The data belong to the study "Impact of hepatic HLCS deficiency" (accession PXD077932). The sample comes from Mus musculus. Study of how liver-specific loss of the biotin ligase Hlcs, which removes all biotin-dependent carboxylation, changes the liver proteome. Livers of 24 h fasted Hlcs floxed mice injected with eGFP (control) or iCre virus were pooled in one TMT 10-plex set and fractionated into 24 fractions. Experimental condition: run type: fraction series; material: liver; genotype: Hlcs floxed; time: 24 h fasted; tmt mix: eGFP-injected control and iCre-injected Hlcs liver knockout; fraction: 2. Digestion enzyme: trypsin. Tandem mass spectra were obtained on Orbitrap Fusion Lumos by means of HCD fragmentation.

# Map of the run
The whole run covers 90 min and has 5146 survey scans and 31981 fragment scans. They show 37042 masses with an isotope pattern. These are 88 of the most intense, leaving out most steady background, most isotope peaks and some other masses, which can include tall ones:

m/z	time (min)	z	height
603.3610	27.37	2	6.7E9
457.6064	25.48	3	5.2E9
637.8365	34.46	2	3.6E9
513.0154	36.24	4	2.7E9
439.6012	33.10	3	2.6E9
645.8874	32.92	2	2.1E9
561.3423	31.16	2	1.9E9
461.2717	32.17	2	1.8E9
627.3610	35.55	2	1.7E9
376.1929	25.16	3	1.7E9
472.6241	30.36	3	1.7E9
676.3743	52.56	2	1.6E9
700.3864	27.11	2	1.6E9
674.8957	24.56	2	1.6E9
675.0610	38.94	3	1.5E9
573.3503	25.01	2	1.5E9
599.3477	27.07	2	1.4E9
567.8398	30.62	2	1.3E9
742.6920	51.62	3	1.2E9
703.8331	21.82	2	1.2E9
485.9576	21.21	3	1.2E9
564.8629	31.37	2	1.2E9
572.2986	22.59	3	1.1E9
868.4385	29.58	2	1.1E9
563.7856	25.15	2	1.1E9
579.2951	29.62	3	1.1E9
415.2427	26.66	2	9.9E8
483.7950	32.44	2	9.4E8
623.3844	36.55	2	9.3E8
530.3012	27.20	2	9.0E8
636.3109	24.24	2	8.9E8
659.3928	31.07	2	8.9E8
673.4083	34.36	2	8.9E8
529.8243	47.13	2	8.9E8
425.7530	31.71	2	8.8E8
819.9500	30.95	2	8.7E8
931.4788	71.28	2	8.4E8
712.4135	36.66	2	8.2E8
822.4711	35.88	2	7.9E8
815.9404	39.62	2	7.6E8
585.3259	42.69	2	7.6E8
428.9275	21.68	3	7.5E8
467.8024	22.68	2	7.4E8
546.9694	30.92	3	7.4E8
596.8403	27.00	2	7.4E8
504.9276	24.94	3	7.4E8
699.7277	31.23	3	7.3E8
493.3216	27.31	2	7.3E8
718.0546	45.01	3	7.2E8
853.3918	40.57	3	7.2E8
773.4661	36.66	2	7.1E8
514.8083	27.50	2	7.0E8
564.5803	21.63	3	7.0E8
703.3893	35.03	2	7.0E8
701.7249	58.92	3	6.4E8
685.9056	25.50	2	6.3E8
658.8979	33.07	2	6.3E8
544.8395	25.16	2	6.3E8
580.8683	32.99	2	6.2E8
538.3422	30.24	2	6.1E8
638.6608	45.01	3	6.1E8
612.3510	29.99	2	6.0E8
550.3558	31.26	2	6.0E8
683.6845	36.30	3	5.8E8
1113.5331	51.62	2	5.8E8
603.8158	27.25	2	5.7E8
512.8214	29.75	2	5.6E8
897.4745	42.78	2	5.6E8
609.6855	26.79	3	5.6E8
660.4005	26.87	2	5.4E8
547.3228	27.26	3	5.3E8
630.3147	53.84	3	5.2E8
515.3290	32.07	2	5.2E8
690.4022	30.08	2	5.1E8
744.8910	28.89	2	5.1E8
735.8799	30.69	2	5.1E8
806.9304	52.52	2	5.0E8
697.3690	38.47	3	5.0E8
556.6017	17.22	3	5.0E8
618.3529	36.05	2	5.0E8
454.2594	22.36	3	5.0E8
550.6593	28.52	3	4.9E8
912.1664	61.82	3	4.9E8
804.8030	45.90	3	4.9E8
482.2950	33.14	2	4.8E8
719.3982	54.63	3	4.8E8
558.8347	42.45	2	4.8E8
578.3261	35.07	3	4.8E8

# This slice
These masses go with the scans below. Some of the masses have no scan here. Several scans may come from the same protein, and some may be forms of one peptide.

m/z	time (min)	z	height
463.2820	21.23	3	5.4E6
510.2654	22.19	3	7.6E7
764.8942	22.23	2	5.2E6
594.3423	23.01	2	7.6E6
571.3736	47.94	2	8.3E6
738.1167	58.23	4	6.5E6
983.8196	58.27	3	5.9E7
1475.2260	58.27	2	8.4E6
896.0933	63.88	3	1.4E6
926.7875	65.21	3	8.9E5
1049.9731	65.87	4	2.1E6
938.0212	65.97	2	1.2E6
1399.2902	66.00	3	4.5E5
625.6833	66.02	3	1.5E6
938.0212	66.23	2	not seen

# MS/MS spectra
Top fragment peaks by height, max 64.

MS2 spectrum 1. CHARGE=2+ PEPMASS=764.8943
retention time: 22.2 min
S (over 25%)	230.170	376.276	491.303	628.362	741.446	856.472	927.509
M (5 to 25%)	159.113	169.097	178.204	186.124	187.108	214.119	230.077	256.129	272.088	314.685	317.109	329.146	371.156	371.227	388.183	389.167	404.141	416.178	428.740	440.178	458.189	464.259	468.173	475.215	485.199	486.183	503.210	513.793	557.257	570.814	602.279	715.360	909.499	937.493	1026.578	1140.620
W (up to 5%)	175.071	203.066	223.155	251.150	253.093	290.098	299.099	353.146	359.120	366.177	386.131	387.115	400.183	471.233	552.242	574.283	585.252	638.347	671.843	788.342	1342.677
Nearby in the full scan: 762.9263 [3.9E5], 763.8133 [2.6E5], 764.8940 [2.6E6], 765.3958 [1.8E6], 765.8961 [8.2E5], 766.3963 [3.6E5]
Rank 1: VSSDNVADLHDK[+229.1629] - 99%
Interpreted peaks:
376.28: y_1
491.30: y_2
628.36: y_3
741.45: y_4
856.47: y_5
927.51: y_6
464.26: y_6++
1026.58: y_7
513.79: y_7++
1140.62: y_8
570.81: y_8++
1342.68: y_10
671.84: y_10++
715.36: y_11++
187.11: b_2
389.17: b_4
503.21: b_5
602.28: b_6
788.34: b_8
909.50: y_6-H2O
169.10: b_2-H2O
256.13: b_3-H2O
371.16: b_4-H2O
485.20: b_5-H2O
486.18: b_5-NH3
585.25: b_6-NH3
159.11: a_2
475.22: a_5
574.28: a_6
175.07: int(SS)
186.12: int(NV-CO)
203.07: int(SD)
214.12: int(NV)
223.16: int(LH-CO)
230.08: int(DN)
251.15: int(LH)
253.09: int(HD)
272.09: int(SSD-H2O)
290.10: int(SSD)
299.10: int(SDN-H2O)
317.11: int(SDN)
329.15: int(DNV)
366.18: int(DLH)
400.18: int(DNVA)
404.14: int(SSDN)
416.18: int(SDNV)
230.17: whole tag

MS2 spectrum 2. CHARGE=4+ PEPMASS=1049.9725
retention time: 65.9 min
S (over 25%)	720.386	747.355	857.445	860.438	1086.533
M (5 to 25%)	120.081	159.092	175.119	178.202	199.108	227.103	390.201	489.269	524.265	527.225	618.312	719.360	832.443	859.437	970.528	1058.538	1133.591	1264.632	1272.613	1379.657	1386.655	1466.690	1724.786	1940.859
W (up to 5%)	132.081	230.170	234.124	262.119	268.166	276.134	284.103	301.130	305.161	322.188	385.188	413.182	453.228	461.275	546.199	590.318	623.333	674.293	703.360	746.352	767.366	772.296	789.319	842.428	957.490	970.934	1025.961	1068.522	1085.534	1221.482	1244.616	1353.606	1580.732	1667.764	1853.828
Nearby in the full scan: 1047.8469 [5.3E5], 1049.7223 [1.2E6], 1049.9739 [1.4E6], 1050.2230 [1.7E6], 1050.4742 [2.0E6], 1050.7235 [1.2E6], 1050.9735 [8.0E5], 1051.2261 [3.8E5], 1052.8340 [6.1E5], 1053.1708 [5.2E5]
Rank 1: [+229.1629]-C[+57.0215]VEELPEWNFDGSSTFQSEGSNSDMYLHPVAMFR isolated at M+1 - 98%
Interpreted peaks:
175.12: y_1
322.19: y_2
453.23: y_3
524.27: y_4
623.33: y_5
720.39: y_6
857.45: y_7
970.53: y_8
1133.59: y_9
1264.63: y_10
1379.66: y_11
1466.69: y_12
1580.73: y_13
1667.76: y_14
1724.79: y_15
1853.83: y_16
1940.86: y_17
970.93: y_17++
390.20: b_1
489.27: b_2
618.31: b_3
747.36: b_4
860.44: b_5
957.49: b_6
1086.53: b_7
1272.61: b_8
1386.66: b_9
305.16: y_2-NH3
703.36: y_6-NH3
1025.96: y_18-H2O++
842.43: b_5-H2O
1068.52: b_7-H2O
461.28: a_2
590.32: a_3
719.36: a_4
832.44: a_5
1058.54: a_7
1244.62: a_8
199.11: int(PE-CO)
227.10: int(PE)
234.12: int(NF-CO)
262.12: int(NF)
268.17: int(PVA)
276.13: int(FQ)
301.13: int(WN)
413.18: int(PEW)
527.23: int(PEWN)
674.29: int(PEWNF)
789.32: int(PEWNFD)
120.08: imm(F)
159.09: imm(W)
230.17: whole tag

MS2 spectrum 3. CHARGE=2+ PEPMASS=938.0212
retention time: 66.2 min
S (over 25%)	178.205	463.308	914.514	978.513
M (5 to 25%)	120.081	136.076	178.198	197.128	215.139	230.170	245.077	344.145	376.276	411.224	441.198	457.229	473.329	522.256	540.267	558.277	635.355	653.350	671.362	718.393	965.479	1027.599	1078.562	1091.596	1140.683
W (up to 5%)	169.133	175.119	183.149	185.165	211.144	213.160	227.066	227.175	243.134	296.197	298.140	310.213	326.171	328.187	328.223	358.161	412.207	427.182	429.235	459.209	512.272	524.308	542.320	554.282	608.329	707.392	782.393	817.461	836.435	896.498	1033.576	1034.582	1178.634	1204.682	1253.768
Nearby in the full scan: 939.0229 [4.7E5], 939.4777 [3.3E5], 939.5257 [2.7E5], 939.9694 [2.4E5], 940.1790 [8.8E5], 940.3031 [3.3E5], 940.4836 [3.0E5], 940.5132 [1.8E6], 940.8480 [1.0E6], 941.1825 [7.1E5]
Rank 1: EDVLTLLLPVM[+15.9949]GDSK[+229.1629] - 99%
Interpreted peaks:
376.28: y_1
463.31: y_2
635.36: y_4
782.39: y_5
978.51: y_7
1091.60: y_8
1204.68: y_9
245.08: b_2
344.15: b_3
457.23: b_4
558.28: b_5
671.36: b_6
718.39: y_5-CH4SO
817.46: y_6-CH4SO
914.51: y_7-CH4SO
1027.60: y_8-CH4SO
1140.68: y_9-CH4SO
1253.77: y_10-CH4SO
227.07: b_2-H2O
540.27: b_5-H2O
653.35: b_6-H2O
429.24: a_4
310.21: int(LPV)
328.19: int(DVL)
328.22: int(LTL)
230.17: whole tag

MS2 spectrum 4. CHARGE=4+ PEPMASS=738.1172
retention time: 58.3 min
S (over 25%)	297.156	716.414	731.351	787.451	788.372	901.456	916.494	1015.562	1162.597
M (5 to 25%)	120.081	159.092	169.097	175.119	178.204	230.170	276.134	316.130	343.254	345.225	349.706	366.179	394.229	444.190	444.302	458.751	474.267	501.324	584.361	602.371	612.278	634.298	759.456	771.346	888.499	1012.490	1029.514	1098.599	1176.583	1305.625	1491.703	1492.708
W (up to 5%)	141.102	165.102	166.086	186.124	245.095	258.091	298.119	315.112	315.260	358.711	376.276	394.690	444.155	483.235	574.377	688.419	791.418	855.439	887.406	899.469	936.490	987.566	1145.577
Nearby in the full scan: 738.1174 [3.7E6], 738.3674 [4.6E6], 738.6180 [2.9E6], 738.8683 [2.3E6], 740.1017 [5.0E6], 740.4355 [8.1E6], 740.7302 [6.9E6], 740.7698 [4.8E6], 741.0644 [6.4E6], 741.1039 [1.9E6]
Rank 1: [+229.1629]-ITGTNAEVM[+15.9949]PAQWEFQIGPC[+57.0215]EGIR - 99%
Interpreted peaks:
175.12: y_1
345.23: y_3
474.27: y_4
634.30: y_5
731.35: y_6
366.18: y_6++
788.37: y_7
394.69: y_7++
901.46: y_8
1029.51: y_9
1176.58: y_10
1305.63: y_11
1491.70: y_12
343.25: b_1
444.30: b_2
501.32: b_3
602.37: b_4
716.41: b_5
787.45: b_6
916.49: b_7
1015.56: b_8
1162.60: b_9
771.35: y_7-NH3
1012.49: y_9-NH3
584.36: b_4-H2O
899.47: b_7-NH3
1098.60: b_9-CH4SO
1145.58: b_9-NH3
315.26: a_1
574.38: a_4
688.42: a_5
759.46: a_6
888.50: a_7
987.57: a_8
141.10: int(PA-CO)
169.10: int(PA)
245.10: int(M[+15.9949]P)
258.09: int(PC[+57.0215])
276.13: int(FQ)
297.16: int(PAQ)
298.12: int(WE-H2O)
315.11: int(GPC[+57.0215])
316.13: int(WE)
444.16: int(GPC[+57.0215]E)
444.19: int(QWE)
483.24: int(PAQW)
612.28: int(PAQWE)
120.08: imm(F)
159.09: imm(W)
230.17: whole tag
1492.71: y_12 iso1

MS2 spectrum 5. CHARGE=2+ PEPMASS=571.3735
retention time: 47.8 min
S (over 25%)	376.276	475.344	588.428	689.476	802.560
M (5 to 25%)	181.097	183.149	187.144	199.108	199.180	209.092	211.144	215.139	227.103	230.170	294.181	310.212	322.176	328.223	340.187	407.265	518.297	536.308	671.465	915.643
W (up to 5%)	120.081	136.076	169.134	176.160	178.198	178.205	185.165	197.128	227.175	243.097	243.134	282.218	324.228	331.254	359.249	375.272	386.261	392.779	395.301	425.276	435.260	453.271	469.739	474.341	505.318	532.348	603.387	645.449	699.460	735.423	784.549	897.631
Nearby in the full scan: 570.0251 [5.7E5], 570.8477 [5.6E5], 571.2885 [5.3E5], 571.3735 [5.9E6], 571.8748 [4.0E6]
Rank 1: EPLLTLVK[+229.1629] - 99%
Interpreted peaks:
376.28: y_1
475.34: y_2
588.43: y_3
689.48: y_4
802.56: y_5
915.64: y_6
227.10: b_2
340.19: b_3
453.27: b_4
359.25: y_1-NH3
671.47: y_4-H2O
784.55: y_5-H2O
392.78: y_5-H2O++
897.63: y_6-H2O
209.09: b_2-H2O
322.18: b_3-H2O
435.26: b_4-H2O
536.31: b_5-H2O
199.11: a_2
425.28: a_4
183.15: int(PL-CO)
187.14: int(LT-CO)
197.13: int(LT-H2O)
199.18: int(LL-CO)
211.14: int(PL)
215.14: int(LT)
227.18: int(LL)
310.21: int(LLT-H2O)
324.23: int(PLL)
328.22: int(LLT)
230.17: whole tag

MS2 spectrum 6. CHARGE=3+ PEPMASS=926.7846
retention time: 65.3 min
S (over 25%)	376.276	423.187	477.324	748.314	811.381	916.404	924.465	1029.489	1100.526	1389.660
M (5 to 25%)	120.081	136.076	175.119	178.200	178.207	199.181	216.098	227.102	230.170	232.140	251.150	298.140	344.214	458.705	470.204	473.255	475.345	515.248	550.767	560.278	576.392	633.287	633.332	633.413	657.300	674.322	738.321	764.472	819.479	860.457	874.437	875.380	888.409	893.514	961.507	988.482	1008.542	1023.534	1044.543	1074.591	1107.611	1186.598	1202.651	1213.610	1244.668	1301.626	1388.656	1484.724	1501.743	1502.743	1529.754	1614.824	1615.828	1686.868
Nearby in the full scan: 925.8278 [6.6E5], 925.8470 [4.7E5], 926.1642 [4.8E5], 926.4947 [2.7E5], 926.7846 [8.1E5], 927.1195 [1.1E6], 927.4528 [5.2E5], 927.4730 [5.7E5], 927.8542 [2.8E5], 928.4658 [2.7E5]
Rank 1: [+229.1629]-NEC[+57.0215]DPALALLSDYVLHNSNTM[+15.9949]R - 99%
Interpreted peaks:
175.12: y_1
738.32: y_6
875.38: y_7
344.21: b_1
473.26: b_2
633.29: b_3
748.31: b_4
916.40: b_6
1029.49: b_7
1100.53: b_8
1213.61: b_9
560.28: y_5-CH4SO
674.32: y_6-CH4SO
811.38: y_7-CH4SO
924.47: y_8-CH4SO
1023.53: y_9-CH4SO
1186.60: y_10-CH4SO
1301.63: y_11-CH4SO
1388.66: y_12-CH4SO
1501.74: y_13-CH4SO
1614.82: y_14-CH4SO
888.41: a_6
136.08: imm(Y)
230.17: whole tag
1389.66: y_12-CH4SO iso1
1502.74: y_13-CH4SO iso1
1615.83: y_14-CH4SO iso1

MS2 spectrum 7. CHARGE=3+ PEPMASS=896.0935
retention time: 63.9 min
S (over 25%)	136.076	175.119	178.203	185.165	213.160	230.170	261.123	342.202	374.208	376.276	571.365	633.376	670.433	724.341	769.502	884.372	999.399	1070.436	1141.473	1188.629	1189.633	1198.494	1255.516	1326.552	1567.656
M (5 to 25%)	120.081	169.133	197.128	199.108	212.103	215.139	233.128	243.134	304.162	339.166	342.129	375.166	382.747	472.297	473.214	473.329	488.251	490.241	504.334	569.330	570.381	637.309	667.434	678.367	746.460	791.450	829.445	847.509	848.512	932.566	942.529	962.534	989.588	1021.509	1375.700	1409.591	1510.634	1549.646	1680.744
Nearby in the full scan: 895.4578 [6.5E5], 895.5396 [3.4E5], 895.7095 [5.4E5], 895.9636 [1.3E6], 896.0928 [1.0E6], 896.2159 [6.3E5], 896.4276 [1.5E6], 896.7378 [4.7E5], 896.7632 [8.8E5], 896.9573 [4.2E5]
Rank 1: VIEINPYLLGTM[+15.9949]AGGAADC[+57.0215]SFWER - 99%
Interpreted peaks:
175.12: y_1
304.16: y_2
490.24: y_3
637.31: y_4
724.34: y_5
884.37: y_6
999.40: y_7
1070.44: y_8
1141.47: y_9
1198.49: y_10
1255.52: y_11
1326.55: y_12
213.16: b_2
342.20: b_3
569.33: b_5
829.45: b_7
942.53: b_8
473.21: y_3-NH3
1409.59: y_13-CH4SO
1510.63: y_14-CH4SO
1567.66: y_15-CH4SO
1680.74: y_16-CH4SO
185.17: a_2
212.10: int(NP)
215.14: int(IE-CO)
233.13: int(PY-CO)
243.13: int(IE)
261.12: int(PY)
374.21: int(PYL)
375.17: int(NPY)
488.25: int(INPY)
120.08: imm(F)
136.08: imm(Y)

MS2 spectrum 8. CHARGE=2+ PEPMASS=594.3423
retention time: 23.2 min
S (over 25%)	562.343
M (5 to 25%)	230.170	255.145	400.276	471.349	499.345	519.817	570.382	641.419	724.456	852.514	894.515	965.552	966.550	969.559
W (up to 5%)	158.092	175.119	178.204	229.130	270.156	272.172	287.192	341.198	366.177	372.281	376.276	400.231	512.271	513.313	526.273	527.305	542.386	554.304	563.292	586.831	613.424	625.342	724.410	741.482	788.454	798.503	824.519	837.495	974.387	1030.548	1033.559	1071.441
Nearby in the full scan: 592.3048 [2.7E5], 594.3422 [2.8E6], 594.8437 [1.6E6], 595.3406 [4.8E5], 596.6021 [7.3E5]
Rank 1: [+229.1629]-GLVAAM[+15.9949]QPR - 99%
Interpreted peaks:
175.12: y_1
272.17: y_2
400.23: y_3
287.19: b_1
400.28: b_2
499.35: b_3
570.38: b_4
641.42: b_5
788.45: b_6
158.09: y_1-NH3
255.15: y_2-NH3
554.30: y_5-CH4SO
625.34: y_6-CH4SO
724.41: y_7-CH4SO
837.50: y_8-CH4SO
724.46: b_6-CH4SO
852.51: b_7-CH4SO
372.28: a_2
471.35: a_3
542.39: a_4
613.42: a_5
562.34: precursor-CH4SO++
230.17: whole tag

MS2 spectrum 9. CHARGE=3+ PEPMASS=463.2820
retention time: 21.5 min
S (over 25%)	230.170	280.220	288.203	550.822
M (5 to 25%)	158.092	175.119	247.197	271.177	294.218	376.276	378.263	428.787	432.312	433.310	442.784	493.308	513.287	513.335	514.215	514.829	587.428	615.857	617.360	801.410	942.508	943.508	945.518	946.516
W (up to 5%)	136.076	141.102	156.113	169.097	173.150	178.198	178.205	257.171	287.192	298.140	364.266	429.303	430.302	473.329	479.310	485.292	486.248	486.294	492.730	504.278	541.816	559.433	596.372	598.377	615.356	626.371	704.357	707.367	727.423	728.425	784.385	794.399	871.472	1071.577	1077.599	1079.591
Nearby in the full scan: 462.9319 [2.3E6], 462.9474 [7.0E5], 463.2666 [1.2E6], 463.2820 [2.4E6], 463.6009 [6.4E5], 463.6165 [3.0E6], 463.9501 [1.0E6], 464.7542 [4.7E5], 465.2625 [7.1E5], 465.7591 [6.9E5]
Rank 1: [+229.1629]-K[+229.1629]PAETN[+0.9840]LR - 99%
Interpreted peaks:
175.12: y_1
288.20: y_2
504.28: y_4
704.36: y_6
801.41: y_7
587.43: b_1
294.22: b_1++
378.26: b_3++
442.78: b_4++
493.31: b_5++
550.82: b_6++
158.09: y_1-NH3
271.18: y_2-NH3
784.39: y_7-NH3
541.82: b_6-H2O++
559.43: a_1
141.10: int(PA-CO)
169.10: int(PA)
298.14: int(PAE)
514.22: int(PAETN[+0.9840])
230.17: whole tag

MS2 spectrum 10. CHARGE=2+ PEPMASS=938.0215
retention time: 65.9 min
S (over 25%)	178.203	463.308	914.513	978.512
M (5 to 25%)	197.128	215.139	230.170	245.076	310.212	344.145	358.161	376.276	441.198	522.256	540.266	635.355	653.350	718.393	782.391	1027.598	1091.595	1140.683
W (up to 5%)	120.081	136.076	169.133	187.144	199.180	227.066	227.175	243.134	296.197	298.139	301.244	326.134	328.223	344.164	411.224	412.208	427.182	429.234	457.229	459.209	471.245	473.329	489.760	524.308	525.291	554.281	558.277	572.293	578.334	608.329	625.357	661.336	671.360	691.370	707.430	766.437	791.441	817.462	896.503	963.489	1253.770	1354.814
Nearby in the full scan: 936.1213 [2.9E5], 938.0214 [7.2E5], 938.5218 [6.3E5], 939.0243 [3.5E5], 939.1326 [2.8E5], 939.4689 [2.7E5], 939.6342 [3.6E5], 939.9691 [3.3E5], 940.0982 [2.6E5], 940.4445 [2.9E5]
Same precursor as scan 3 and at about the same time. The peaks in common include scan 3's b_5, b_6, y_1, y_2, y_4, y_5, y_7 and y_8.
Rank 1: EDVLTLLLPVM[+15.9949]GDSK[+229.1629] - 99%
Interpreted peaks:
376.28: y_1
463.31: y_2
578.33: y_3
635.36: y_4
782.39: y_5
978.51: y_7
489.76: y_7++
1091.60: y_8
245.08: b_2
344.15: b_3
457.23: b_4
558.28: b_5
671.36: b_6
718.39: y_5-CH4SO
817.46: y_6-CH4SO
914.51: y_7-CH4SO
1027.60: y_8-CH4SO
1140.68: y_9-CH4SO
1253.77: y_10-CH4SO
1354.81: y_11-CH4SO
227.07: b_2-H2O
326.13: b_3-H2O
540.27: b_5-H2O
653.35: b_6-H2O
766.44: b_7-H2O
429.23: a_4
310.21: int(LPV)
328.22: int(LTL)
344.16: int(PVM[+15.9949])
230.17: whole tag

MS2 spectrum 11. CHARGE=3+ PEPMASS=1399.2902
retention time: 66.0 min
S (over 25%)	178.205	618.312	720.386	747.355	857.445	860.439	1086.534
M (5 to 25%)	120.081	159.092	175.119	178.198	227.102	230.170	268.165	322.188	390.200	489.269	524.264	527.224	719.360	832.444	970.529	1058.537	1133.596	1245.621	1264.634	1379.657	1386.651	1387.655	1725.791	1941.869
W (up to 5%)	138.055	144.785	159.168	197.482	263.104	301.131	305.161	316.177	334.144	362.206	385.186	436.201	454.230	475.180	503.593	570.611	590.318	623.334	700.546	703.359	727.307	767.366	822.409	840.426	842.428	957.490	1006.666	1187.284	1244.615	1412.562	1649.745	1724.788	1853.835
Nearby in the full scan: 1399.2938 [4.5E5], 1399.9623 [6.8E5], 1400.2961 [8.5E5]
Rank 1: [+229.1629]-C[+57.0215]VEELPEWNFDGSSTFQSEGSNSDMYLHPVAMFR - 99%
Interpreted peaks:
175.12: y_1
322.19: y_2
524.26: y_4
623.33: y_5
720.39: y_6
857.45: y_7
970.53: y_8
1133.60: y_9
1264.63: y_10
1379.66: y_11
1724.79: y_15
1853.84: y_16
390.20: b_1
489.27: b_2
618.31: b_3
747.36: b_4
860.44: b_5
957.49: b_6
1086.53: b_7
1386.65: b_9
305.16: y_2-NH3
436.20: y_3-NH3
703.36: y_6-NH3
840.43: y_7-NH3
1649.75: y_14-H2O
842.43: b_5-H2O
362.21: a_1
590.32: a_3
719.36: a_4
832.44: a_5
1058.54: a_7
227.10: int(PE)
263.10: int(FD)
268.17: int(PVA)
301.13: int(WN)
527.22: int(PEWN)
120.08: imm(F)
159.09: imm(W)
230.17: whole tag
1387.66: b_9 iso1
1725.79: y_15 iso1

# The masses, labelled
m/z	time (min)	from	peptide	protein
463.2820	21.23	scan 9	[+229.1629]-K[+229.1629]PAETN[+0.9840]LR	Glul
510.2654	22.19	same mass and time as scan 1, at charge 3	VSSDNVADLHDK[+229.1629]	Psmb5
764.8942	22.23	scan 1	VSSDNVADLHDK[+229.1629]	Psmb5
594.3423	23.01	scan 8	[+229.1629]-GLVAAM[+15.9949]QPR	Psmd2
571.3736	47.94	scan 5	EPLLTLVK[+229.1629]	Psmd2
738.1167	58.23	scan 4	[+229.1629]-ITGTNAEVM[+15.9949]PAQWEFQIGPC[+57.0215]EGIR	Glul
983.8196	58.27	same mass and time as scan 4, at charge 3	[+229.1629]-ITGTNAEVM[+15.9949]PAQWEFQIGPC[+57.0215]EGIR	Glul
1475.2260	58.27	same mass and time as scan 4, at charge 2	[+229.1629]-ITGTNAEVM[+15.9949]PAQWEFQIGPC[+57.0215]EGIR	Glul
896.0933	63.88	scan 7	VIEINPYLLGTM[+15.9949]AGGAADC[+57.0215]SFWER	Psmb5
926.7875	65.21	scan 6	[+229.1629]-NEC[+57.0215]DPALALLSDYVLHNSNTM[+15.9949]R	Psmd2
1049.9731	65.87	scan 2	[+229.1629]-C[+57.0215]VEELPEWNFDGSSTFQSEGSNSDMYLHPVAMFR isolated at M+1	Glul
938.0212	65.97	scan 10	EDVLTLLLPVM[+15.9949]GDSK[+229.1629]	Psmd2
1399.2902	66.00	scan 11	[+229.1629]-C[+57.0215]VEELPEWNFDGSSTFQSEGSNSDMYLHPVAMFR	Glul
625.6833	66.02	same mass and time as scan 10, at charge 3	EDVLTLLLPVM[+15.9949]GDSK[+229.1629]	Psmd2
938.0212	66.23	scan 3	EDVLTLLLPVM[+15.9949]GDSK[+229.1629]	Psmd2

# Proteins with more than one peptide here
- Scans 1 and 7: 2 peptides of Proteasome subunit beta type-5 (Psmb5, O55234). These scans cover residues 93-116 and 246-257 of its 264 residues.
- Scans 2, 4, 9 and 11: 3 peptides of Glutamine synthetase (Glul, P15105). These scans cover residues 53-86, 107-114 and 190-213 of its 373 residues.
- Scans 3, 5, 6, 8 and 10: 4 peptides of 26S proteasome non-ATPase regulatory subunit 2 (Psmd2, Q8VDM4). These scans cover residues 182-189, 457-478, 495-509 and 820-828 of its 908 residues.